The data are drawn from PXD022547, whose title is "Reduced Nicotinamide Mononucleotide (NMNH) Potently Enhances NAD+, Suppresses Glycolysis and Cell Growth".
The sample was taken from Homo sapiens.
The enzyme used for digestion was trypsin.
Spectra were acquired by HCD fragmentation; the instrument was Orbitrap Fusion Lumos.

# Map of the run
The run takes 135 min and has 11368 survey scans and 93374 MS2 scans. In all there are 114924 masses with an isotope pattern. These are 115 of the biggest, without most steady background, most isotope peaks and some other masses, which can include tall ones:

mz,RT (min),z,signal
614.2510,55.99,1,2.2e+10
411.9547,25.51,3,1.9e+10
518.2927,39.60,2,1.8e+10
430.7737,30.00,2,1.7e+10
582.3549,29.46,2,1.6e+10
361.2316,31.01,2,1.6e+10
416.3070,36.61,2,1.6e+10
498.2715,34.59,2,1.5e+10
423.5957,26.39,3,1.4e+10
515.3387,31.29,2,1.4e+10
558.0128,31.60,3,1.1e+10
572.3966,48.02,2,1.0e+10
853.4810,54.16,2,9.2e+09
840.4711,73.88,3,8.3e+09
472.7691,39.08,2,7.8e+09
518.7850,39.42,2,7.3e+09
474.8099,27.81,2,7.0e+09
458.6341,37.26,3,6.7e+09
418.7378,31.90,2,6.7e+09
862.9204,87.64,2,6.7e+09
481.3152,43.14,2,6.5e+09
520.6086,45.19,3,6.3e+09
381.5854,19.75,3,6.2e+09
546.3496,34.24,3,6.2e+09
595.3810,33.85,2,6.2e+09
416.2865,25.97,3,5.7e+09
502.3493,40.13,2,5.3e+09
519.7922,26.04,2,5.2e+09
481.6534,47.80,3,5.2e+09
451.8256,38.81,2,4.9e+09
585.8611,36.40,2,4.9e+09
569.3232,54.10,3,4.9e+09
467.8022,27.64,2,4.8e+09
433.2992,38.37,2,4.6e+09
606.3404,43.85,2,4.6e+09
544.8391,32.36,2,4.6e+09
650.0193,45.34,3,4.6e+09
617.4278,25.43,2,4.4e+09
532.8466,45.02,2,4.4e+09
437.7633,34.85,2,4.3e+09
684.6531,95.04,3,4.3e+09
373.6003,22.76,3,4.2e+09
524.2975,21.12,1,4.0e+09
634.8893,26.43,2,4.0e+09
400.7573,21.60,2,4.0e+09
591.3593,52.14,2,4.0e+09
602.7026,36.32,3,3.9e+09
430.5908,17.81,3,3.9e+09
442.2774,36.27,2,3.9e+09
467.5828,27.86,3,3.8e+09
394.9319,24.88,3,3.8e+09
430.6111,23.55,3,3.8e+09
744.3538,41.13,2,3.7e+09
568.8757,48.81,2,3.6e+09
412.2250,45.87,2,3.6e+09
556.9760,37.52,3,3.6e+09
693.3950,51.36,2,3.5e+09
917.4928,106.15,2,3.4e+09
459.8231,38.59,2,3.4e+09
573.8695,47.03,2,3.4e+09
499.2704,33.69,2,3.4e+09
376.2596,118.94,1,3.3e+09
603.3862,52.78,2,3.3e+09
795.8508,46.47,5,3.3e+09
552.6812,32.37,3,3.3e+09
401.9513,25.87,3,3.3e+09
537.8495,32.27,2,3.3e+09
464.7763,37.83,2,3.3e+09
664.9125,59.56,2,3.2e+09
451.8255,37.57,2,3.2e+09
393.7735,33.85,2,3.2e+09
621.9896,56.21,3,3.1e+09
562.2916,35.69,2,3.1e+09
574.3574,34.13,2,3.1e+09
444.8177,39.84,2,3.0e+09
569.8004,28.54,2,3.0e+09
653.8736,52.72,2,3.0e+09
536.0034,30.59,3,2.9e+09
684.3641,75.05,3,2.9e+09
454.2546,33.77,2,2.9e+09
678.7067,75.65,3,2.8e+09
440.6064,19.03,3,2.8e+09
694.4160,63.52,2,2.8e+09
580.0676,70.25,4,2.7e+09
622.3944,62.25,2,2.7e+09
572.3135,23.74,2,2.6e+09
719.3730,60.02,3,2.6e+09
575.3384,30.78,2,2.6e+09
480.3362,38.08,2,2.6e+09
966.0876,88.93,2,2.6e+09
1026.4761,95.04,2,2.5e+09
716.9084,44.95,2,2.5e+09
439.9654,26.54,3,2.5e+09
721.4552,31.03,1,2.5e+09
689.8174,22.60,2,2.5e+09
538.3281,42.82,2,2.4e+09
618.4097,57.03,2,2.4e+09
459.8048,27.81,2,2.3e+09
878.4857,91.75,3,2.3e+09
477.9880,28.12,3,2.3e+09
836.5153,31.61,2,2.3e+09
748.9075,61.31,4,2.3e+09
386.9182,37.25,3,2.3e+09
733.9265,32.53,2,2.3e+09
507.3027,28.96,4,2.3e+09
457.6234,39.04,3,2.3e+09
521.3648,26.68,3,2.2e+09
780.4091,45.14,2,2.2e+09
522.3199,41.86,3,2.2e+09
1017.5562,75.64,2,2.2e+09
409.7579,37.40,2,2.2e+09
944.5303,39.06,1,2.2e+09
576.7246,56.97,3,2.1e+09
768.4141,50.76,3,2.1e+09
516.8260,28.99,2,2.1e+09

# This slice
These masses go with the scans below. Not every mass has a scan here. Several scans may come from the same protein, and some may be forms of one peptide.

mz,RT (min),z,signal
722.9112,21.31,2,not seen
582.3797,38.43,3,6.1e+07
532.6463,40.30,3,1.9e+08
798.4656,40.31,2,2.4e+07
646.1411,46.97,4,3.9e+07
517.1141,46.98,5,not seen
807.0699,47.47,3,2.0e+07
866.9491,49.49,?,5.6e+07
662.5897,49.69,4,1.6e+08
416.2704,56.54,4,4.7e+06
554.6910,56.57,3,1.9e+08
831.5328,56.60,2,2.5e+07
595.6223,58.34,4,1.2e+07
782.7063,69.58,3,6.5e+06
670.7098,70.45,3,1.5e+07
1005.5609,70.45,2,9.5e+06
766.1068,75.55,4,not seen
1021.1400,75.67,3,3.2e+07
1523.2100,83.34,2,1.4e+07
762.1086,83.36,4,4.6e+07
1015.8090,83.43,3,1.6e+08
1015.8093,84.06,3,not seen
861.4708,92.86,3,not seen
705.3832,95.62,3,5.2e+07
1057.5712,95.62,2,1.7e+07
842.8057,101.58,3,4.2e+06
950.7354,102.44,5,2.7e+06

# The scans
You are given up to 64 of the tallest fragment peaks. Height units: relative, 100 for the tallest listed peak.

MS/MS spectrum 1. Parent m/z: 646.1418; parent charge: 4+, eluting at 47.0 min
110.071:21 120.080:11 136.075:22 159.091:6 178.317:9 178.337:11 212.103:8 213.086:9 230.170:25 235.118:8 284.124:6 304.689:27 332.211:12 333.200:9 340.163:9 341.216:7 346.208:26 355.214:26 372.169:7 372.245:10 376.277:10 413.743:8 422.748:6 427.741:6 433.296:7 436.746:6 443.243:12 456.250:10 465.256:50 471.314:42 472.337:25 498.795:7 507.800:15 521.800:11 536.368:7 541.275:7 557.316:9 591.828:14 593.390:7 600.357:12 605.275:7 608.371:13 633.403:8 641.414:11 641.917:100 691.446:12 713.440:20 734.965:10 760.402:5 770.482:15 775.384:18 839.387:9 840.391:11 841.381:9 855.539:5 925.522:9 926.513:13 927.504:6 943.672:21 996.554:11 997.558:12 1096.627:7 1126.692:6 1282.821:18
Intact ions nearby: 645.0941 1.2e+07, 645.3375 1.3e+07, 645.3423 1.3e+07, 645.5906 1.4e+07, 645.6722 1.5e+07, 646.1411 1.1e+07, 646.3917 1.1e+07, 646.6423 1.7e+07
Match: (tmt)-AAVHTYGIASVPNQPLK(tmt)K(tmt)
Estimated confidence: near certain
Not ruled out: n/a
From: Probable ATP-dependent RNA helicase DDX20 (DDX20, Q9UHI6)
Ions assigned:
mz,ion
376.277,y1
943.672,y4
472.337,y4(2+)
536.368,y5(2+)
593.390,y6(2+)
1282.821,y7
641.917,y7(2+)
691.446,y8(2+)
734.965,y9(2+)
770.482,y10(2+)
855.539,y12(2+)
372.245,b2
471.314,b3
608.371,b4
304.689,b4(2+)
355.214,b5(2+)
436.746,b6(2+)
465.256,b7(2+)
521.800,b8(2+)
557.316,b9(2+)
633.403,y7-NH3(2+)
346.208,b5-H2O(2+)
427.741,b6-H2O(2+)
456.250,b7-H2O(2+)
591.828,b10-H2O(2+)
212.103,int(PN)
340.163,int(PNQ)
110.071,imm(H)
136.075,imm(Y)
230.170,whole tag

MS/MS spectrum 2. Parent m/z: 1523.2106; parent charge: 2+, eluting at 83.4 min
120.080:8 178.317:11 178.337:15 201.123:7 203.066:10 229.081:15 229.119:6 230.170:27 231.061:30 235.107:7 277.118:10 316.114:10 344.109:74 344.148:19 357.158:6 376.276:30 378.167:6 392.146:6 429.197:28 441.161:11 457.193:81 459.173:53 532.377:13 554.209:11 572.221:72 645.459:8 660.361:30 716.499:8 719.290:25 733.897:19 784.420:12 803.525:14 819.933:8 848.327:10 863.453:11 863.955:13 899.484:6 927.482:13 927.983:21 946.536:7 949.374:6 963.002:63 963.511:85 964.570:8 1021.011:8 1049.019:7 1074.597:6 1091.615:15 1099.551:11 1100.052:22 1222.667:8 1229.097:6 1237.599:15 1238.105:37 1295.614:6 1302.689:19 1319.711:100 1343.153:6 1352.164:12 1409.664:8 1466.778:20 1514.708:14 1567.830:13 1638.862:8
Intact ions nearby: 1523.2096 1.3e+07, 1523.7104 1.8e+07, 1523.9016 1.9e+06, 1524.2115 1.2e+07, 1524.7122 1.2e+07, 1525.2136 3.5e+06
Match: (ac)-ADDLDFETGDAGASATFPMQC(cam)SALRK(tmt)
Estimated confidence: near certain
Not ruled out: n/a
From: Eukaryotic translation initiation factor 5A-1 (EIF5A, P63241) (or a close relative)
Ions assigned:
mz,ion
376.276,y1
532.377,y2
645.459,y3
716.499,y4
803.525,y5
1091.615,y7
1222.667,y8
1319.711,y9
1466.778,y10
1567.830,y11
1638.862,y12
863.453,y13(2+)
927.482,y15(2+)
963.002,y16(2+)
1049.019,y18(2+)
1099.551,y19(2+)
1237.599,y21(2+)
229.081,b2
344.109,b3
457.193,b4
572.221,b5
719.290,b6
848.327,b7
949.374,b8
946.536,y6-NH3
1074.597,y7-NH3
1302.689,y9-NH3
1229.097,y21-NH3(2+)
1343.153,y23-NH3(2+)
554.209,b5-H2O
316.114,a3
429.197,a4
1514.708,p-NH3(2+)
201.123,int(DL-CO)
203.066,int(DD-CO)
229.119,int(DL)
231.061,int(DD)
277.118,int(FE)
344.148,int(DDL)
357.158,int(PMQ)
378.167,int(FET)
392.146,int(DFE)
459.173,int(DDLD)
120.080,imm(F)
230.170,whole tag
863.955,y13(2+) iso1
927.983,y15(2+) iso1
963.511,y16(2+) iso1
1100.052,y19(2+) iso1
1238.105,y21(2+) iso1

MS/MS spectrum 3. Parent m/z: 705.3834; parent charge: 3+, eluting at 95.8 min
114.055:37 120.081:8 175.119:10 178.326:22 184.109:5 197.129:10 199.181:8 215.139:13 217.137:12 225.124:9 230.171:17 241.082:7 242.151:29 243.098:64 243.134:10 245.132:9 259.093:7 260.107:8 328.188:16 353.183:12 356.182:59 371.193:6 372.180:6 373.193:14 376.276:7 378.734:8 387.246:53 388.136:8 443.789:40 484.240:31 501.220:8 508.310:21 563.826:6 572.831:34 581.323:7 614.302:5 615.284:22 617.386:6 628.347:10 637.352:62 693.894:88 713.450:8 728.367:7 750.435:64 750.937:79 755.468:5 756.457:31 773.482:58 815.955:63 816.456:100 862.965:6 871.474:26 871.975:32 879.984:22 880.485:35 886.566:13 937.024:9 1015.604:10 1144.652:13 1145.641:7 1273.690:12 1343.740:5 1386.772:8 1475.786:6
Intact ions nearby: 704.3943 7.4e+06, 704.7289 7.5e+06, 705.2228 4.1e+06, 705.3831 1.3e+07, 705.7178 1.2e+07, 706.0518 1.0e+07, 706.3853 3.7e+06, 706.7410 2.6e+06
Match: (ac)-AELQMLLEEEIPSGK(tmt)R
Estimated confidence: near certain
Not ruled out: n/a
From: Abl interactor 1 (ABI1, Q8IZP0)
Ions assigned:
mz,ion
175.119,y1
773.482,y5
387.246,y5(2+)
886.566,y6
443.789,y6(2+)
1015.604,y7
508.310,y7(2+)
1144.652,y8
572.831,y8(2+)
1273.690,y9
637.352,y9(2+)
1386.772,y10
693.894,y10(2+)
750.435,y11(2+)
815.955,y12(2+)
879.984,y13(2+)
114.055,b1
243.098,b2
356.182,b3
484.240,b4
615.284,b5
728.367,b6
755.468,y5-H2O
756.457,y5-NH3
378.734,y5-NH3(2+)
563.826,y8-H2O(2+)
628.347,y9-H2O(2+)
871.474,y13-NH3(2+)
328.188,a3
215.139,int(EL-CO)
217.137,int(ML-CO)
225.124,int(EL-H2O)
241.082,int(EE-H2O)
242.151,int(LQ)
243.134,int(EL)
245.132,int(ML)
259.093,int(EE)
260.107,int(QM)
353.183,int(ELQ-H2O)
371.193,int(ELQ)
373.193,int(LQM)
388.136,int(EEE)
501.220,int(LEEE)
230.171,whole tag
750.937,y11(2+) iso1
816.456,y12(2+) iso1
871.975,y13-NH3(2+) iso1
880.485,y13(2+) iso1

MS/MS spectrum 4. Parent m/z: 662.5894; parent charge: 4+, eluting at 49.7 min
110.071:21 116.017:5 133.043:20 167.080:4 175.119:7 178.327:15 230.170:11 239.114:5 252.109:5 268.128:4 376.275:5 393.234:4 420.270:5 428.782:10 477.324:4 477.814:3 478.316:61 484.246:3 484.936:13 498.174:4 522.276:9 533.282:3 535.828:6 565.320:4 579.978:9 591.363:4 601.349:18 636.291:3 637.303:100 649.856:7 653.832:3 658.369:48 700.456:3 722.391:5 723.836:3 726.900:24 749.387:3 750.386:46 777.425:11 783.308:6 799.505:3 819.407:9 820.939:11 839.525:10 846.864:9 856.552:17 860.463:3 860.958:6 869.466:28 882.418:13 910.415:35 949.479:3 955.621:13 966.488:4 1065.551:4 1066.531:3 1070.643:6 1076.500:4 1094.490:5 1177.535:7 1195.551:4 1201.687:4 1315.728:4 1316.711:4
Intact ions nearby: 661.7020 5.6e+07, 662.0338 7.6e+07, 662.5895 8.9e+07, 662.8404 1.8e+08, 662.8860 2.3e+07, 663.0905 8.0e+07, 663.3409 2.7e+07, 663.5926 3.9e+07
Match: (tmt)-YEDIC(cam)PSTHNMDVPNIK(tmt)R
Estimated confidence: near certain
Not ruled out: n/a
From: Eukaryotic translation initiation factor 5A-1 (EIF5A, P63241) (or a close relative)
Ions assigned:
mz,ion
175.119,y1
856.552,y5
428.782,y5(2+)
955.621,y6
478.316,y6(2+)
1070.643,y7
535.828,y7(2+)
1201.687,y8
601.349,y8(2+)
1315.728,y9
658.369,y9(2+)
726.900,y10(2+)
484.936,y10(3+)
777.425,y11(2+)
820.939,y12(2+)
869.466,y13(2+)
579.978,y13(3+)
949.479,y14(2+)
393.234,b1
522.276,b2
637.303,b3
750.386,b4
910.415,b5
1094.490,b7
1195.551,b8
723.836,b10(2+)
846.864,b12(2+)
839.525,y5-NH3
420.270,y5-NH3(2+)
649.856,y9-NH3(2+)
860.463,y13-H2O(2+)
860.958,y13-NH3(2+)
1076.500,b7-H2O
1177.535,b8-H2O
722.391,a4
882.418,a5
239.114,int(TH)
252.109,int(HN)
498.174,int(HNMD)
110.071,imm(H)
133.043,imm(C(cam))
230.170,whole tag

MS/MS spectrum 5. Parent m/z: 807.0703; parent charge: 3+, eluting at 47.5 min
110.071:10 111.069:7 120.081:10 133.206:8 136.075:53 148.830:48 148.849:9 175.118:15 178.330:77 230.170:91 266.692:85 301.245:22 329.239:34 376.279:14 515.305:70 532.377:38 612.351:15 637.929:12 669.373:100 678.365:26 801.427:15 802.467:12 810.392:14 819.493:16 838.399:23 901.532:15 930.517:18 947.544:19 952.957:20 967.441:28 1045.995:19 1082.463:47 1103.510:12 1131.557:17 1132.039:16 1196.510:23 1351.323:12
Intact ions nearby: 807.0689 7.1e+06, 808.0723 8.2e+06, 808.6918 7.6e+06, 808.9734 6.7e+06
Match: (tmt)-VADYC(cam)EN(deam)NYIQATDK(tmt)R
Estimated confidence: very likely
Not ruled out: n/a
From: Abl interactor 1 (ABI1, Q8IZP0)
Ions assigned:
mz,ion
175.118,y1
532.377,y2
266.692,y2(2+)
819.493,y5
947.544,y6
612.351,y8(2+)
669.373,y9(2+)
952.957,y13(2+)
1045.995,y15(2+)
329.239,b1
515.305,b3
678.365,b4
838.399,b5
967.441,b6
1082.463,b7
1196.510,b8
802.467,y5-NH3
930.517,y6-NH3
301.245,a1
136.075,imm(Y)
230.170,whole tag

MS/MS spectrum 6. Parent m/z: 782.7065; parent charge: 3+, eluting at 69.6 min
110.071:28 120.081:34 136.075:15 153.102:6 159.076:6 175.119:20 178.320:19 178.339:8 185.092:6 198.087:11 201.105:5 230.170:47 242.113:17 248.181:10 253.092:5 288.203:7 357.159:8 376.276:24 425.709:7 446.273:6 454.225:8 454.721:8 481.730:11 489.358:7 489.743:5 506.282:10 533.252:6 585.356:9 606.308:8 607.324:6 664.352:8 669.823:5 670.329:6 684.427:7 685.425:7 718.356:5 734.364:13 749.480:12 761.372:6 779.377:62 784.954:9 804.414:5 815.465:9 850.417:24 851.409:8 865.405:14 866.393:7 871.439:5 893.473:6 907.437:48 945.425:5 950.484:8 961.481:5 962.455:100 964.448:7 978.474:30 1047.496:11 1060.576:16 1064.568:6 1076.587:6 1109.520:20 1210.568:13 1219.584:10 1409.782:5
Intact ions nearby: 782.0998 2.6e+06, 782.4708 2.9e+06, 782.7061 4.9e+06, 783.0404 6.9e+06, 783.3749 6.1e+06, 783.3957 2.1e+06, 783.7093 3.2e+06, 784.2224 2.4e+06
Match: (tmt)-FETGDAGASATFPMQC(cam)SALR
Estimated confidence: near certain
Not ruled out: n/a
From: Eukaryotic translation initiation factor 5A-1 (EIF5A, P63241) (or a close relative)
Ions assigned:
mz,ion
175.119,y1
288.203,y2
446.273,y4
606.308,y5
734.364,y6
865.405,y7
962.455,y8
481.730,y8(2+)
1109.520,y9
1210.568,y10
506.282,b2
607.324,b3
664.352,b4
779.377,b5
850.417,b6
907.437,b7
978.474,b8
945.425,y8-NH3
761.372,b5-H2O
1047.496,b9-H2O
1219.584,b11-H2O
950.484,a8
159.076,int(TG)
357.159,int(PMQ)
120.081,imm(F)
230.170,whole tag

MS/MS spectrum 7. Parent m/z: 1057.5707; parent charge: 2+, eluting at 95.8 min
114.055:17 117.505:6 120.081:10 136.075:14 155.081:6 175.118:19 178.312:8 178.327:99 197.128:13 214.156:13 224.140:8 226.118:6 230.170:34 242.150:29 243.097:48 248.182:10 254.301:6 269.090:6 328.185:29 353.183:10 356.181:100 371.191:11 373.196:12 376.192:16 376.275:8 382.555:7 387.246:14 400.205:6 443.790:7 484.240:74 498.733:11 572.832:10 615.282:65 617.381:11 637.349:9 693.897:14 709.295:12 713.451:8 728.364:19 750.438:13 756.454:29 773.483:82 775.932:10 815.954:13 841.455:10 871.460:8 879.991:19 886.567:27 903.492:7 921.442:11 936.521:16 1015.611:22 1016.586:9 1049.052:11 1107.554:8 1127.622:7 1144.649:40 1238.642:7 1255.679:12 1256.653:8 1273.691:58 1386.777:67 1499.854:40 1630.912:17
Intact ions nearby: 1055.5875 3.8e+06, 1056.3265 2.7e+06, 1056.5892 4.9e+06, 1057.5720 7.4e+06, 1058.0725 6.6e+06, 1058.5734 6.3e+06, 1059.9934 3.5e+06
The same neutral mass as scan 3, at another charge and at about the same time. Recurring here: scan 3's y8(2+), y9, y9(2+), y10, y10(2+), y11(2+), y12(2+) and y13(2+).
Match: (ac)-AELQMLLEEEIPSGK(tmt)R
Estimated confidence: near certain
Not ruled out: n/a
From: Abl interactor 1 (ABI1, Q8IZP0)
Ions assigned:
mz,ion
175.118,y1
773.483,y5
886.567,y6
1015.611,y7
1144.649,y8
572.832,y8(2+)
1273.691,y9
637.349,y9(2+)
1386.777,y10
693.897,y10(2+)
1499.854,y11
750.438,y11(2+)
1630.912,y12
815.954,y12(2+)
879.991,y13(2+)
936.521,y14(2+)
114.055,b1
243.097,b2
356.181,b3
484.240,b4
615.282,b5
728.364,b6
841.455,b7
756.454,y5-NH3
1127.622,y8-NH3
1255.679,y9-H2O
1256.653,y9-NH3
871.460,y13-NH3(2+)
328.185,a3
1049.052,p-NH3(2+)
214.156,int(LQ-CO)
242.150,int(LQ)
353.183,int(ELQ-H2O)
371.191,int(ELQ)
230.170,whole tag

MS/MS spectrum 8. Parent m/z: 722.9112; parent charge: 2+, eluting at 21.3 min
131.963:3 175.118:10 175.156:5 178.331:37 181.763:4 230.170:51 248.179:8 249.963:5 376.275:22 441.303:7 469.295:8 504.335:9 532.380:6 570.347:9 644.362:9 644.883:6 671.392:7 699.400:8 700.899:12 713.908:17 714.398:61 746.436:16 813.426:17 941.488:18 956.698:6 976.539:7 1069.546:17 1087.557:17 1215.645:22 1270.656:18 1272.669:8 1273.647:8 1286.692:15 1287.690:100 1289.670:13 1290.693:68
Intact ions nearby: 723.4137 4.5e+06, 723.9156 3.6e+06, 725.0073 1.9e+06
Match: (tmt)-SPVGGDAAGQK(tmt)
Estimated confidence: likely
Not ruled out: n/a
From: TRIO and F-actin-binding protein (TRIOBP, Q9H2D6), if the peptide is right
Ions assigned:
mz,ion
376.275,y1
504.335,y2
570.347,b4
813.426,b7
941.488,b9
1069.546,b10
713.908,p-H2O(2+)
714.398,p-NH3(2+)
230.170,whole tag

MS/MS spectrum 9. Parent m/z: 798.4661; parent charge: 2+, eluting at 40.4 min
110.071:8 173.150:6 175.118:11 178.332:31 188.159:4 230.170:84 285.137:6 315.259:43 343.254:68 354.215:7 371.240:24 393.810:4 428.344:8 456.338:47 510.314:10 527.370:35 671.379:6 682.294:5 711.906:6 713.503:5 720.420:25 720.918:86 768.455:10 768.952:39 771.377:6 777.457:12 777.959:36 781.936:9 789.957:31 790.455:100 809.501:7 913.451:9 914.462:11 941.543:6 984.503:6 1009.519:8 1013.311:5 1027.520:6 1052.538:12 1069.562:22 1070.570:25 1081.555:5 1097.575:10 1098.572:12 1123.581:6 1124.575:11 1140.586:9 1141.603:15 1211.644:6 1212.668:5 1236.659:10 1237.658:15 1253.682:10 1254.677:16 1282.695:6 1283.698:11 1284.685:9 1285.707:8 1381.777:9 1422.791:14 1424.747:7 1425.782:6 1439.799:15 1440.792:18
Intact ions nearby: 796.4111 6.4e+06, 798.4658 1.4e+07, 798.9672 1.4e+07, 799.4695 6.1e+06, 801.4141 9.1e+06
Match: (tmt)-IIAPANMERPVR
Estimated confidence: near certain
Not ruled out: n/a
From: Abl interactor 1 (ABI1, Q8IZP0)
Ions assigned:
mz,ion
175.118,y1
371.240,y3
1069.562,y9
1140.586,y10
1253.682,y11
343.254,b1
456.338,b2
527.370,b3
809.501,b6
354.215,y3-NH3
510.314,y4-NH3
1052.538,y9-NH3
1123.581,y10-NH3
1236.659,y11-NH3
315.259,a1
428.344,a2
789.957,p-NH3(2+)
230.170,whole tag
1070.570,y9 iso1
1254.677,y11 iso1

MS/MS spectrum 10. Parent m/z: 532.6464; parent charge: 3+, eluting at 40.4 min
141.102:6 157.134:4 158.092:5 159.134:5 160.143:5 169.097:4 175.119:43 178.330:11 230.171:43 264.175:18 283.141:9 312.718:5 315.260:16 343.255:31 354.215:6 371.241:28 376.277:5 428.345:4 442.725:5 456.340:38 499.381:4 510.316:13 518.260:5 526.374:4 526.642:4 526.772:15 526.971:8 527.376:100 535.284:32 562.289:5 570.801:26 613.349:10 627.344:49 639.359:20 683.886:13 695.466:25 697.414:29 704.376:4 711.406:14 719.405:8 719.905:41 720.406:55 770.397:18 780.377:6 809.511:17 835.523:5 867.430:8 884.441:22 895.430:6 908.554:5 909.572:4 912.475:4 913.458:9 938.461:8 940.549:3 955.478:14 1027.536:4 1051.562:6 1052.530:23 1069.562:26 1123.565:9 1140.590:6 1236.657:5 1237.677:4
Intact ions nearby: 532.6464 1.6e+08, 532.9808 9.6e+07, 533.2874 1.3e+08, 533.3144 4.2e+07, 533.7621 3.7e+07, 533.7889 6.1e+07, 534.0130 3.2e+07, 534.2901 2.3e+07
The same neutral mass as scan 9, at another charge and at about the same time. Recurring here: that scan's b1, b2, b3, b6, y1, y3, y9 and y10.
Match: (tmt)-IIAPANMERPVR
Estimated confidence: near certain
Not ruled out: n/a
From: Abl interactor 1 (ABI1, Q8IZP0)
Ions assigned:
mz,ion
175.119,y1
371.241,y3
264.175,y4(2+)
1069.562,y9
535.284,y9(2+)
1140.590,y10
570.801,y10(2+)
627.344,y11(2+)
343.255,b1
456.340,b2
527.376,b3
695.466,b5
809.511,b6
940.549,b7
613.349,b9(2+)
711.406,b11(2+)
158.092,y1-NH3
354.215,y3-NH3
510.316,y4-NH3
639.359,y5-NH3
770.397,y6-NH3
884.441,y7-NH3
442.725,y7-NH3(2+)
955.478,y8-NH3
1052.530,y9-NH3
526.772,y9-NH3(2+)
1123.565,y10-NH3
562.289,y10-NH3(2+)
1236.657,y11-NH3
315.260,a1
428.345,a2
499.381,a3
526.642,p-H2O(3+)
526.971,p-NH3(3+)
141.102,int(AP-CO)
169.097,int(AP)
283.141,int(PAN)
230.171,whole tag

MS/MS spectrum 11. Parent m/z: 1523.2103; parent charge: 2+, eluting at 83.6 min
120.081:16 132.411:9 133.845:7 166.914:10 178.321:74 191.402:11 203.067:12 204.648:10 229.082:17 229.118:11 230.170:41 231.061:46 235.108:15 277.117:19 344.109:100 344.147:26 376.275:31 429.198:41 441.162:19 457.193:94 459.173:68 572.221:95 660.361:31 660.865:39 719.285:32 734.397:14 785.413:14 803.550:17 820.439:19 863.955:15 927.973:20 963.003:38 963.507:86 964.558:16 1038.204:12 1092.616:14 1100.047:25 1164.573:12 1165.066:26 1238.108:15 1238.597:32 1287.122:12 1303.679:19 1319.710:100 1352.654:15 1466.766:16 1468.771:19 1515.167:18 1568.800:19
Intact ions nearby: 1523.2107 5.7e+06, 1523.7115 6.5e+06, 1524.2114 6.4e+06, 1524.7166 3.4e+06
Same precursor as scan 2 and at about the same time. Recurring here: scan 2's b3, b4, b5, b6, y1, y9, y10 and y16(2+).
Match: (ac)-ADDLDFETGDAGASATFPMQC(cam)SALRK(tmt)
Estimated confidence: very likely
Not ruled out: n/a
From: Eukaryotic translation initiation factor 5A-1 (EIF5A, P63241) (or a close relative)
Ions assigned:
mz,ion
376.275,y1
1319.710,y9
1466.766,y10
963.003,y16(2+)
229.082,b2
344.109,b3
457.193,b4
572.221,b5
719.285,b6
429.198,a4
344.147,int(DDL)
459.173,int(DDLD)
120.081,imm(F)
230.170,whole tag
963.507,y16(2+) iso1

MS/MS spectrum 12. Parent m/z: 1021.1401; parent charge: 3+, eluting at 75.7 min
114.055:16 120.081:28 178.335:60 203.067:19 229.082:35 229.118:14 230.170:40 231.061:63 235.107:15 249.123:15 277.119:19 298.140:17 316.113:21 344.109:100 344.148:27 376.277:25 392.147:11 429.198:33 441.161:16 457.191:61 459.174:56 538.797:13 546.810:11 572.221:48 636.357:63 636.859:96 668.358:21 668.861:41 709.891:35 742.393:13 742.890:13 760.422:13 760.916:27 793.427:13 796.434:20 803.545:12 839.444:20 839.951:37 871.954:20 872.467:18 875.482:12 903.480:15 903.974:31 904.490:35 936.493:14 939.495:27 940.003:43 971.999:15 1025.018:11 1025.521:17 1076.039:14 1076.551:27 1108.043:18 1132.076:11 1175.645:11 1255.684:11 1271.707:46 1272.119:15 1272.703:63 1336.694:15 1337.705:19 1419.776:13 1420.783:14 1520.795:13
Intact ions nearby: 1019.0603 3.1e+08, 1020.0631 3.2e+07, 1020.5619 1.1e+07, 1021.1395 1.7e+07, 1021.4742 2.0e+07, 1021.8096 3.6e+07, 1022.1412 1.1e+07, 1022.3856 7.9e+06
Relative to scan 2, the neutral mass is about 15.99 Da heavier. Recurring here: scan 2's b2, b3, b4, b5 and y1.
Match: (ac)-ADDLDFETGDAGASATFPM(ox)QC(cam)SALRK(tmt)
Estimated confidence: very likely
Not ruled out: n/a
From: Eukaryotic translation initiation factor 5A-1 (EIF5A, P63241) (or a close relative)
Ions assigned:
mz,ion
376.277,y1
668.358,y9(2+)
114.055,b1
229.082,b2
344.109,b3
457.191,b4
572.221,b5
1271.707,y9-CH4SO
636.357,y9-CH4SO(2+)
316.113,a3
429.198,a4
344.148,int(DDL)
392.147,int(DFE)
459.174,int(DDLD)
120.081,imm(F)
230.170,whole tag
636.859,y9-CH4SO(2+) iso1
1272.703,y9-CH4SO iso1

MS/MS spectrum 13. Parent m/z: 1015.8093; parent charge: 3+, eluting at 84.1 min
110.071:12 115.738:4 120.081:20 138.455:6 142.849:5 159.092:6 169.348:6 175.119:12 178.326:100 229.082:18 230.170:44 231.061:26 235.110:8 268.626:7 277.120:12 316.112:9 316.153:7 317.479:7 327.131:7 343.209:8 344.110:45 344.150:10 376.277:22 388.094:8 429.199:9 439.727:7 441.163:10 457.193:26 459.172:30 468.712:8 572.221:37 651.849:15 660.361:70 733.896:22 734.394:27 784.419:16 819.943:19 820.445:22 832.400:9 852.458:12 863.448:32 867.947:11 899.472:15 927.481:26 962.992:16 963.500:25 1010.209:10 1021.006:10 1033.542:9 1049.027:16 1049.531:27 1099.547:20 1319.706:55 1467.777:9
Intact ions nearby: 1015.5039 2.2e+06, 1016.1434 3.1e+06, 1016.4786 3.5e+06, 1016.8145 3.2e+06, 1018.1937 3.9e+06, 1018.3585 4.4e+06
Same neutral mass as scan 11, at another charge and at about the same time. Recurring here: scan 11's b2, b3, b4, b5, y1, y9 and y16(2+).
Match: (ac)-ADDLDFETGDAGASATFPMQC(cam)SALRK(tmt)
Estimated confidence: near certain
Not ruled out: n/a
From: Eukaryotic translation initiation factor 5A-1 (EIF5A, P63241) (or a close relative)
Ions assigned:
mz,ion
376.277,y1
1319.706,y9
660.361,y9(2+)
733.896,y10(2+)
784.419,y11(2+)
819.943,y12(2+)
863.448,y13(2+)
927.481,y15(2+)
962.992,y16(2+)
1049.027,y18(2+)
1099.547,y19(2+)
229.082,b2
344.110,b3
457.193,b4
572.221,b5
651.849,y9-NH3(2+)
316.112,a3
429.199,a4
231.061,int(DD)
277.120,int(FE)
459.172,int(DDLD)
120.081,imm(F)
230.170,whole tag
734.394,y10(2+) iso1
820.445,y12(2+) iso1
963.500,y16(2+) iso1
1049.531,y18(2+) iso1

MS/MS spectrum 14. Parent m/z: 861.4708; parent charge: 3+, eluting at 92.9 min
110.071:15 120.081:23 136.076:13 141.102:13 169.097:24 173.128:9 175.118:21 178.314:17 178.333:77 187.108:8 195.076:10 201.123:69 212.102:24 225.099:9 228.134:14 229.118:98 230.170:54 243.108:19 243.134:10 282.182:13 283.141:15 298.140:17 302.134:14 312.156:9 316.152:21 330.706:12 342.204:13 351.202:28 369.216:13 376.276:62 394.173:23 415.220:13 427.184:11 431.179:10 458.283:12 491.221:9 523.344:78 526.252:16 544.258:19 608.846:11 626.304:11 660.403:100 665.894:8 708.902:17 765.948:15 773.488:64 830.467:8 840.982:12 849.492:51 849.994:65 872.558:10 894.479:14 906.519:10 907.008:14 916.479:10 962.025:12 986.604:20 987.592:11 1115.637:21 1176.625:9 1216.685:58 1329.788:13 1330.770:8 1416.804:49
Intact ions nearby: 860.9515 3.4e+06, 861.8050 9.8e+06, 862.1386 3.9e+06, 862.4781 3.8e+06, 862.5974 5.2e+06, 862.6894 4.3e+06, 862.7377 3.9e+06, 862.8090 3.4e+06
Match: VELSDVQNPAISITENVLHFK(tmt)
Estimated confidence: near certain
Not ruled out: n/a
From: Very-long-chain (3R)-3-hydroxyacyl-CoA dehydratase 3 (HACD3, Q9P035)
Ions assigned:
mz,ion
376.276,y1
523.344,y2
660.403,y3
330.706,y3(2+)
773.488,y4
872.558,y5
986.604,y6
1115.637,y7
1216.685,y8
608.846,y8(2+)
1329.788,y9
1416.804,y10
708.902,y10(2+)
849.492,y13(2+)
906.519,y14(2+)
229.118,b2
342.204,b3
544.258,b5
840.982,y13-NH3(2+)
962.025,y15-NH3(2+)
526.252,b5-H2O
201.123,a2
141.102,int(PA-CO)
169.097,int(PA)
212.102,int(NP)
228.134,int(VQ)
243.108,int(QN)
243.134,int(EL)
282.182,int(PAI)
283.141,int(NPA)
298.140,int(LSD-H2O)
302.134,int(SDV)
316.152,int(LSD)
369.216,int(PAIS)
415.220,int(LSDV)
110.071,imm(H)
120.081,imm(F)
230.170,whole tag
849.994,y13(2+) iso1

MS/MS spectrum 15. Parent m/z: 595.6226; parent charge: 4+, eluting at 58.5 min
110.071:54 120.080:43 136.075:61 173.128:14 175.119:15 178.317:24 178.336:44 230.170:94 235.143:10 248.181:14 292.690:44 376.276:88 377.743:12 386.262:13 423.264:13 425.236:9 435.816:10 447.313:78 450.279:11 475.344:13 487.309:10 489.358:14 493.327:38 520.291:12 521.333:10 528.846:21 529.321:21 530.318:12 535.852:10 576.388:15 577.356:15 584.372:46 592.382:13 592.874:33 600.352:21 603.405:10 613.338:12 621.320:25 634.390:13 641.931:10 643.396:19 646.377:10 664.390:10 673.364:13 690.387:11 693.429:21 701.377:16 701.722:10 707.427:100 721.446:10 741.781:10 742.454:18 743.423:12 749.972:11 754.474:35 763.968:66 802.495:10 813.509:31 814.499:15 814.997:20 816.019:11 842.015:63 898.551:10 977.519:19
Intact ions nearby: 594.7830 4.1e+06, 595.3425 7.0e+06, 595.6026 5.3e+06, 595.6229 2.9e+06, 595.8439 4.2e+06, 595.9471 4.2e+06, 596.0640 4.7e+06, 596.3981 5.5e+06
Match: (tmt)-GLLK(tmt)DAQTQLVGLHAK(tmt)
Estimated confidence: near certain
Not ruled out: n/a
From: Sperm-associated antigen 5 (SPAG5, Q96R06)
Ions assigned:
mz,ion
376.276,y1
447.313,y2
584.372,y3
292.690,y3(2+)
754.474,y5
377.743,y5(2+)
435.816,b4(2+)
493.327,b5(2+)
528.846,b6(2+)
592.874,b7(2+)
643.396,b8(2+)
707.427,b9(2+)
763.968,b10(2+)
813.509,b11(2+)
842.015,b12(2+)
898.551,b13(2+)
634.390,b8-H2O(2+)
110.071,imm(H)
230.170,whole tag

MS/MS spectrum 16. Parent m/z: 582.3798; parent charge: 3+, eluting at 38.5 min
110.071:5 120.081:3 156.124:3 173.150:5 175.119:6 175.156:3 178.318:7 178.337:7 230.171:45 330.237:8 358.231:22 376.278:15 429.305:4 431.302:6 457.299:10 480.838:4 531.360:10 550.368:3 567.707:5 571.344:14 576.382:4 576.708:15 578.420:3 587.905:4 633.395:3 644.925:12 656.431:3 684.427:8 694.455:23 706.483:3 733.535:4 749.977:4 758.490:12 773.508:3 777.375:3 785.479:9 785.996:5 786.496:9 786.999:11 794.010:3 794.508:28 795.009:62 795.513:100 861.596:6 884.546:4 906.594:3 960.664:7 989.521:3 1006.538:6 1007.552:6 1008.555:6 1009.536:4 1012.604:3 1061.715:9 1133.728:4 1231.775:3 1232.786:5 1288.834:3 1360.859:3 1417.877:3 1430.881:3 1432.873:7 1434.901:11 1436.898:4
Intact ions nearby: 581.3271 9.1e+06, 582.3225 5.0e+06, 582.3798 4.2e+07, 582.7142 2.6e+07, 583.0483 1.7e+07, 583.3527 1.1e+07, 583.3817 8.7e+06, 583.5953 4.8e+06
Match: (tmt)-QVNITVQK(tmt)K(tmt)
Estimated confidence: near certain
Not ruled out: n/a
From: Very-long-chain (3R)-3-hydroxyacyl-CoA dehydratase 3 (HACD3, Q9P035)
Ions assigned:
mz,ion
376.278,y1
733.535,y2
861.596,y3
431.302,y3(2+)
960.664,y4
480.838,y4(2+)
1061.715,y5
531.360,y5(2+)
587.905,y6(2+)
1288.834,y7
644.925,y7(2+)
694.455,y8(2+)
358.231,b1
457.299,b2
571.344,b3
684.427,b4
785.479,b5
884.546,b6
1012.604,b7
330.237,a1
429.305,a2
656.431,a4
576.382,p-H2O(3+)
576.708,p-NH3(3+)
230.171,whole tag

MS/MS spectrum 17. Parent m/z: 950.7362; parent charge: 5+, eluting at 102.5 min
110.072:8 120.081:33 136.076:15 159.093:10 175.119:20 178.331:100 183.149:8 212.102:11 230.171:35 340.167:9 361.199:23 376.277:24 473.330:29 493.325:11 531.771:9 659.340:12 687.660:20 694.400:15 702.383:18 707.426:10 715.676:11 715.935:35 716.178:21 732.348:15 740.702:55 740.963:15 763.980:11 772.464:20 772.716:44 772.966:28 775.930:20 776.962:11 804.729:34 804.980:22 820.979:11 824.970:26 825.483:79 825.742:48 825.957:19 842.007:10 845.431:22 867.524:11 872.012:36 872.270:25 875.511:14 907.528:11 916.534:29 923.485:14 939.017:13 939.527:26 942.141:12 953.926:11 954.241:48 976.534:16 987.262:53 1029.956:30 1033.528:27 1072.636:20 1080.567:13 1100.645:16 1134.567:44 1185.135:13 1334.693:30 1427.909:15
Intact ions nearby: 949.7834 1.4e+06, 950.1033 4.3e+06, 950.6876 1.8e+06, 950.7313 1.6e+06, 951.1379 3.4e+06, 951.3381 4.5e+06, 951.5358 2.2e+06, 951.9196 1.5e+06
Relative to scan 15, the neutral mass is about 2370.18 Da heavier. The peaks in common include scan 15's b5(2+), b9(2+), b10(2+) and b12(2+).
Match: (tmt)-GLLK(tmt)DAQTQLVGLHAK(tmt)QEELVQQTVSLTSTLQQDWR
Estimated confidence: very likely
Not ruled out: n/a
From: Sperm-associated antigen 5 (SPAG5, Q96R06)
Ions assigned:
mz,ion
175.119,y1
361.199,y2
732.348,y5
845.431,y6
1033.528,y8
1134.567,y9
1334.693,y11
493.325,b5(2+)
707.426,b9(2+)
763.980,b10(2+)
842.007,b12(2+)
916.534,b19(3+)
954.241,b20(3+)
987.262,b21(3+)
1029.956,b22(3+)
1072.636,b23(3+)
659.340,y11-NH3(2+)
804.980,b11-NH3(2+)
110.072,imm(H)
159.093,imm(W)
230.171,whole tag

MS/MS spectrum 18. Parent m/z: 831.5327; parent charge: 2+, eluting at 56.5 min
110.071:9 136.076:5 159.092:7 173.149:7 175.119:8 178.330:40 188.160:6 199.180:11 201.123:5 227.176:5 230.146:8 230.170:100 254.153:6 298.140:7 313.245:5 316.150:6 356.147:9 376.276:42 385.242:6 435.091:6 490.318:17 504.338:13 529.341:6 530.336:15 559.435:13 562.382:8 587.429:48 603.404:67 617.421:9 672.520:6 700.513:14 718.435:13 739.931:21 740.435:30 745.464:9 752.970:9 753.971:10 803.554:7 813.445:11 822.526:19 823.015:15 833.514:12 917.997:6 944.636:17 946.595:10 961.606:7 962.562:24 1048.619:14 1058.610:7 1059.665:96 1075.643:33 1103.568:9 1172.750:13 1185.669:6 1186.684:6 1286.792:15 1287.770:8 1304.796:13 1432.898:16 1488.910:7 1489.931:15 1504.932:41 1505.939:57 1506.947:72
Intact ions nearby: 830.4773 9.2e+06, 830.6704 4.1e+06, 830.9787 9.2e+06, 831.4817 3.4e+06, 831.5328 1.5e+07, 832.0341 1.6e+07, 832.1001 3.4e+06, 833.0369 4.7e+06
Match: (tmt)-K(tmt)LMLDLNK(tmt)
Estimated confidence: near certain
Not ruled out: n/a
From: Trifunctional enzyme subunit beta, mitochondrial (HADHB, P55084)
Ions assigned:
mz,ion
376.276,y1
490.318,y2
603.404,y3
718.435,y4
962.562,y6
1075.643,y7
587.429,b1
700.513,b2
944.636,b4
1059.665,b5
530.336,b5(2+)
1172.750,b6
1286.792,b7
1058.610,y7-NH3
559.435,a1
672.520,a2
803.554,a3
822.526,p-H2O(2+)
823.015,p-NH3(2+)
230.170,whole tag

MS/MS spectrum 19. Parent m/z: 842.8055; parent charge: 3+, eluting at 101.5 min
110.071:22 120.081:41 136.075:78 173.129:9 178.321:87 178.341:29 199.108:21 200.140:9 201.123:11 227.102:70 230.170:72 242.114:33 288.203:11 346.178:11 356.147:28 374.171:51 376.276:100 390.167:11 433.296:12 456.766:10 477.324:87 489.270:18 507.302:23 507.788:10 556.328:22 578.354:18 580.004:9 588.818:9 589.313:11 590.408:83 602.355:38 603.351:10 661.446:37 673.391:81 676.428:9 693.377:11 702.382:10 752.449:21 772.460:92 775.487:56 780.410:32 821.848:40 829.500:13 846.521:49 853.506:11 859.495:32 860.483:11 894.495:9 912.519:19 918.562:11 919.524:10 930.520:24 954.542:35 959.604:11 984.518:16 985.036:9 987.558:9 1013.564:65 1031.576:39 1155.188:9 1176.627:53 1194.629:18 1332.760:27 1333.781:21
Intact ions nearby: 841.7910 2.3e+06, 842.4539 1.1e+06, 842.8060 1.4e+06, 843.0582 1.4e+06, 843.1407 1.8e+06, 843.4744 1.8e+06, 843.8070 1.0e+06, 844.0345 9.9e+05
Match: (tmt)-QMLAVSATYPEFLANALTK(tmt)
Estimated confidence: near certain
Not ruled out: n/a
From: Probable ATP-dependent RNA helicase DDX20 (DDX20, Q9UHI6)
Ions assigned:
mz,ion
376.276,y1
477.324,y2
590.408,y3
661.446,y4
775.487,y5
846.521,y6
959.604,y7
489.270,b2
602.355,b3
673.391,b4
772.460,b5
859.495,b6
1031.576,b8
829.500,y6-NH3
912.519,b7-H2O
1013.564,b8-H2O
1176.627,b9-H2O
199.108,int(PE-CO)
227.102,int(PE)
374.171,int(PEF)
390.167,int(YPE)
120.081,imm(F)
136.075,imm(Y)
230.170,whole tag

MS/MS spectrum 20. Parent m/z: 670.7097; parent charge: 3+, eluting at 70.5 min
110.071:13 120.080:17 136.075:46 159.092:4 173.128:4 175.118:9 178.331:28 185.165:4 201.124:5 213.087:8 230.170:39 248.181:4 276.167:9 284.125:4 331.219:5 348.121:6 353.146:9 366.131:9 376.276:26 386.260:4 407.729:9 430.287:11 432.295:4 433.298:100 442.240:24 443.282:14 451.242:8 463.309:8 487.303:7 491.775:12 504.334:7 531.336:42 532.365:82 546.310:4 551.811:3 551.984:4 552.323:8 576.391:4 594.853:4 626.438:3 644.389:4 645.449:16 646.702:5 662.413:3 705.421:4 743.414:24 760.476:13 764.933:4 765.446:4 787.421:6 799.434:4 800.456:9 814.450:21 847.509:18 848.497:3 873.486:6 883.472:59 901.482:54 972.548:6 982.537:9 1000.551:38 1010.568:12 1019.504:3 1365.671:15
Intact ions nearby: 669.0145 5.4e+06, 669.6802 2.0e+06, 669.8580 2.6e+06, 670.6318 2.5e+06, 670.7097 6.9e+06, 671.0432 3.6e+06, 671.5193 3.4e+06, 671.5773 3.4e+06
Match: (tmt)-TVTPDASVYSDIVGK(tmt)
Estimated confidence: near certain
Not ruled out: n/a
From: TBC1 domain family member 24 (TBC1D24, Q9ULP9)
Ions assigned:
mz,ion
376.276,y1
433.298,y2
532.365,y3
645.449,y4
760.476,y5
847.509,y6
1010.568,y7
331.219,b1
430.287,b2
531.336,b3
743.414,b5
814.450,b6
901.482,b7
1000.551,b8
1365.671,b11
883.472,b7-H2O
982.537,b8-H2O
873.486,a7
173.128,int(VT-CO)
201.124,int(VT)
213.087,int(PD)
284.125,int(PDA)
348.121,int(YSD-H2O)
366.131,int(YSD)
136.075,imm(Y)
230.170,whole tag

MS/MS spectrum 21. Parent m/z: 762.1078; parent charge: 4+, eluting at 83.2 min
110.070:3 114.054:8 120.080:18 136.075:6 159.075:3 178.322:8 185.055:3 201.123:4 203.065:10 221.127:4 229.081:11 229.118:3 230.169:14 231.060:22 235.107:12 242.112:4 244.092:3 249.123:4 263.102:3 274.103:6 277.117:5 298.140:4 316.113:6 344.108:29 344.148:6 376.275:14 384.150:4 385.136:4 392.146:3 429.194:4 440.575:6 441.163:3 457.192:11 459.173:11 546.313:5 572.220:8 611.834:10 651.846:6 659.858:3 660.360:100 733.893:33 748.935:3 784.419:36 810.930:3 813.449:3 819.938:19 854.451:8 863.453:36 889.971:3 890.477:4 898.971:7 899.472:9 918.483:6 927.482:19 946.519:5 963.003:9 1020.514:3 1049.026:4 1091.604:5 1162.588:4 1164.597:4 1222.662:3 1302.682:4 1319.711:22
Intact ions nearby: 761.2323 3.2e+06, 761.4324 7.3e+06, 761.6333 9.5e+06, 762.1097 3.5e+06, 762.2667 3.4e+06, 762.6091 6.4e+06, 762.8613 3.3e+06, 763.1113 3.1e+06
The same neutral mass as scan 11, in a different charge state and at about the same time. Recurring here: scan 11's b2, b3, b4, b5, y1, y9 and y16(2+).
Match: (ac)-ADDLDFETGDAGASATFPMQC(cam)SALRK(tmt)
Estimated confidence: near certain
Not ruled out: n/a
From: Eukaryotic translation initiation factor 5A-1 (EIF5A, P63241) (or a close relative)
Ions assigned:
mz,ion
376.275,y1
546.313,y7(2+)
1222.662,y8
611.834,y8(2+)
1319.711,y9
660.360,y9(2+)
440.575,y9(3+)
733.893,y10(2+)
784.419,y11(2+)
819.938,y12(2+)
863.453,y13(2+)
898.971,y14(2+)
927.482,y15(2+)
963.003,y16(2+)
1020.514,y17(2+)
1049.026,y18(2+)
114.054,b1
229.081,b2
344.108,b3
457.192,b4
572.220,b5
1302.682,y9-NH3
651.846,y9-NH3(2+)
810.930,y12-H2O(2+)
854.451,y13-H2O(2+)
889.971,y14-H2O(2+)
918.483,y15-H2O(2+)
316.113,a3
159.075,int(TG)
201.123,int(DL-CO)
203.065,int(DD-CO)
221.127,int(TF-CO)
229.118,int(DL)
231.060,int(DD)
235.107,int(DF-CO)
244.092,int(GDA)
249.123,int(TF)
263.102,int(DF)
274.103,int(TGD)
277.117,int(FE)
344.148,int(DDL)
392.146,int(DFE)
459.173,int(DDLD)
120.080,imm(F)
230.169,whole tag
890.477,y14-H2O(2+) iso1
899.472,y14(2+) iso1

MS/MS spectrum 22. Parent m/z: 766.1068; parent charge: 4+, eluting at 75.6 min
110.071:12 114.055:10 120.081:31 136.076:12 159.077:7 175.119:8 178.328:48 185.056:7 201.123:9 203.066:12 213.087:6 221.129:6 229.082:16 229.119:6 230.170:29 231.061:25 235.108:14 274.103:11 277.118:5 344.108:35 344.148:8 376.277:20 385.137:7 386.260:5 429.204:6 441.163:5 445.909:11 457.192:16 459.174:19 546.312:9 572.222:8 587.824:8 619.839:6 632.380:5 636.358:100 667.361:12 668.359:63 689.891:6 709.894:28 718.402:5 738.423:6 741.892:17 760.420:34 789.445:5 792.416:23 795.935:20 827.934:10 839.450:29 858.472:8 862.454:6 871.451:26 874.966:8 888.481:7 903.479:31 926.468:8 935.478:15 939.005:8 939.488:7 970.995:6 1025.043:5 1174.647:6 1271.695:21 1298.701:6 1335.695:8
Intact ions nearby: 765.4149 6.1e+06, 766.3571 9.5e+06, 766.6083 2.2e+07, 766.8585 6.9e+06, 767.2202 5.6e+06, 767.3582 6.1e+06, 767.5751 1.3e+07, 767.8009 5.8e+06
The same neutral mass as scan 12, at another charge and at about the same time. Recurring here: that scan's b1, b2, b3, b4, b5, y1 and y9(2+).
Match: (ac)-ADDLDFETGDAGASATFPM(ox)QC(cam)SALRK(tmt)
Estimated confidence: near certain
Not ruled out: n/a
From: Eukaryotic translation initiation factor 5A-1 (EIF5A, P63241) (or a close relative)
Ions assigned:
mz,ion
376.277,y1
546.312,y7(2+)
619.839,y8(2+)
1335.695,y9
668.359,y9(2+)
445.909,y9(3+)
741.892,y10(2+)
792.416,y11(2+)
827.934,y12(2+)
871.451,y13(2+)
935.478,y15(2+)
970.995,y16(2+)
114.055,b1
229.082,b2
344.108,b3
457.192,b4
572.222,b5
636.358,y9-CH4SO(2+)
709.894,y10-CH4SO(2+)
760.420,y11-CH4SO(2+)
795.935,y12-CH4SO(2+)
839.450,y13-CH4SO(2+)
862.454,y13-H2O(2+)
903.479,y15-CH4SO(2+)
926.468,y15-H2O(2+)
939.005,y16-CH4SO(2+)
274.103,int(TGD)
344.148,int(DDL)
459.174,int(DDLD)
120.081,imm(F)
230.170,whole tag

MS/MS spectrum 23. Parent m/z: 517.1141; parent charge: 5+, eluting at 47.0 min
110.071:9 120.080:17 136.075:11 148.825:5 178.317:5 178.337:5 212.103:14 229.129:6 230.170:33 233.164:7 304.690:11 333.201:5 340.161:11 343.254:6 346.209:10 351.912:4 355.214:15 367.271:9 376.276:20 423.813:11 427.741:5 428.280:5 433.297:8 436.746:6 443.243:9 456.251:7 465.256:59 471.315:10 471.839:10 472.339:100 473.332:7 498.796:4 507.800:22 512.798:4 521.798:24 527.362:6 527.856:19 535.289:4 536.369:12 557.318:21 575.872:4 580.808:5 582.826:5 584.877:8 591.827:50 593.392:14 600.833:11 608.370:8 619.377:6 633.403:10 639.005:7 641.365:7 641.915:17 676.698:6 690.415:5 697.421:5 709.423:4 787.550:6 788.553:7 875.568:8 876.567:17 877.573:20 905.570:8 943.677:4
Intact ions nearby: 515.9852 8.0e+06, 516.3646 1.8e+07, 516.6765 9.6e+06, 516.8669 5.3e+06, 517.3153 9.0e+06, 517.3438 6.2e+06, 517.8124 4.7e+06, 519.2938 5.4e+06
The same neutral mass as scan 1, in a different charge state and at about the same time. Shared peaks include scan 1's b8(2+), b9(2+), y1, y4, y4(2+), y5(2+), y6(2+) and y7(2+).
Match: (tmt)-AAVHTYGIASVPNQPLK(tmt)K(tmt)
Estimated confidence: near certain
Not ruled out: n/a
From: Probable ATP-dependent RNA helicase DDX20 (DDX20, Q9UHI6)
Ions assigned:
mz,ion
376.276,y1
367.271,y2(2+)
423.813,y3(2+)
943.677,y4
472.339,y4(2+)
536.369,y5(2+)
593.392,y6(2+)
641.915,y7(2+)
428.280,y7(3+)
471.315,b3
608.370,b4
304.690,b4(2+)
709.423,b5
355.214,b5(2+)
436.746,b6(2+)
465.256,b7(2+)
521.798,b8(2+)
557.318,b9(2+)
600.833,b10(2+)
527.856,y5-NH3(2+)
584.877,y6-NH3(2+)
633.403,y7-NH3(2+)
346.209,b5-H2O(2+)
427.741,b6-H2O(2+)
456.251,b7-H2O(2+)
512.798,b8-H2O(2+)
591.827,b10-H2O(2+)
641.365,b11-H2O(2+)
212.103,int(PN)
340.161,int(PNQ)
110.071,imm(H)
136.075,imm(Y)
230.170,whole tag

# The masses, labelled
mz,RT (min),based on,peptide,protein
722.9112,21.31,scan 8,(tmt)-SPVGGDAAGQK(tmt) (uncertain),"TRIOBP, if the peptide is right"
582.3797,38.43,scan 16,(tmt)-QVNITVQK(tmt)K(tmt),HACD3
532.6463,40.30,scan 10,(tmt)-IIAPANMERPVR,ABI1
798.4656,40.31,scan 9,(tmt)-IIAPANMERPVR,ABI1
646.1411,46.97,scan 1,(tmt)-AAVHTYGIASVPNQPLK(tmt)K(tmt),DDX20
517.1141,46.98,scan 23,(tmt)-AAVHTYGIASVPNQPLK(tmt)K(tmt),DDX20
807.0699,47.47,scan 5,(tmt)-VADYC(cam)EN(deam)NYIQATDK(tmt)R,ABI1
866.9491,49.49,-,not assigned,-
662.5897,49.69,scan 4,(tmt)-YEDIC(cam)PSTHNMDVPNIK(tmt)R,EIF5A (or a close relative)
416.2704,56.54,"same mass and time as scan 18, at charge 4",(tmt)-K(tmt)LMLDLNK(tmt),HADHB
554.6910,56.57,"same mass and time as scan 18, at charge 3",(tmt)-K(tmt)LMLDLNK(tmt),HADHB
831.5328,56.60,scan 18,(tmt)-K(tmt)LMLDLNK(tmt),HADHB
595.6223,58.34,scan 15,(tmt)-GLLK(tmt)DAQTQLVGLHAK(tmt),SPAG5
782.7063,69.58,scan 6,(tmt)-FETGDAGASATFPMQC(cam)SALR,EIF5A (or a close relative)
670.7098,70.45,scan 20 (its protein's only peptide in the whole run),(tmt)-TVTPDASVYSDIVGK(tmt),TBC1D24 (rests on one peptide)
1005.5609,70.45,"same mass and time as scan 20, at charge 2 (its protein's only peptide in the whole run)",(tmt)-TVTPDASVYSDIVGK(tmt),TBC1D24 (rests on one peptide)
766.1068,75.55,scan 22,(ac)-ADDLDFETGDAGASATFPM(ox)QC(cam)SALRK(tmt),EIF5A (or a close relative)
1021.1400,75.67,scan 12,(ac)-ADDLDFETGDAGASATFPM(ox)QC(cam)SALRK(tmt),EIF5A (or a close relative)
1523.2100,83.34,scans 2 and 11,(ac)-ADDLDFETGDAGASATFPMQC(cam)SALRK(tmt),EIF5A (or a close relative)
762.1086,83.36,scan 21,(ac)-ADDLDFETGDAGASATFPMQC(cam)SALRK(tmt),EIF5A (or a close relative)
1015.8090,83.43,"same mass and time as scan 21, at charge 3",(ac)-ADDLDFETGDAGASATFPMQC(cam)SALRK(tmt),EIF5A (or a close relative)
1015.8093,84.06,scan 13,(ac)-ADDLDFETGDAGASATFPMQC(cam)SALRK(tmt),EIF5A (or a close relative)
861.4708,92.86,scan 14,VELSDVQNPAISITENVLHFK(tmt),HACD3
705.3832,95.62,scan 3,(ac)-AELQMLLEEEIPSGK(tmt)R,ABI1
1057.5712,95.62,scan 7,(ac)-AELQMLLEEEIPSGK(tmt)R,ABI1
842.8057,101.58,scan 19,(tmt)-QMLAVSATYPEFLANALTK(tmt),DDX20
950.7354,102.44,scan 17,(tmt)-GLLK(tmt)DAQTQLVGLHAK(tmt)QEELVQQTVSLTSTLQQDWR,SPAG5

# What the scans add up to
- Scans 1, 19 and 23: 2 peptides of Probable ATP-dependent RNA helicase DDX20 (DDX20, Q9UHI6). These scans cover residues 238-256 and 457-474 of its 824 residues.
- Scans 2, 4, 6, 11, 12, 13, 21 and 22: 3 peptides of Eukaryotic translation initiation factor 5A-1 (EIF5A, P63241). These scans cover residues 2-27 and 69-86 of its 154 residues. Each could also come from a close relative.
- Scans 3, 5, 7, 9 and 10: 3 peptides of Abl interactor 1 (ABI1, Q8IZP0). These scans cover residues 2-17, 29-44 and 124-135 of its 508 residues.
- Scans 14 and 16: 2 peptides of Very-long-chain (3R)-3-hydroxyacyl-CoA dehydratase 3 (HACD3, Q9P035). These scans cover residues 23-43 and 77-85 of its 362 residues.
- Scans 15 and 17: 2 peptides of Sperm-associated antigen 5 (SPAG5, Q96R06). These scans cover residues 611-646 of its 1193 residues.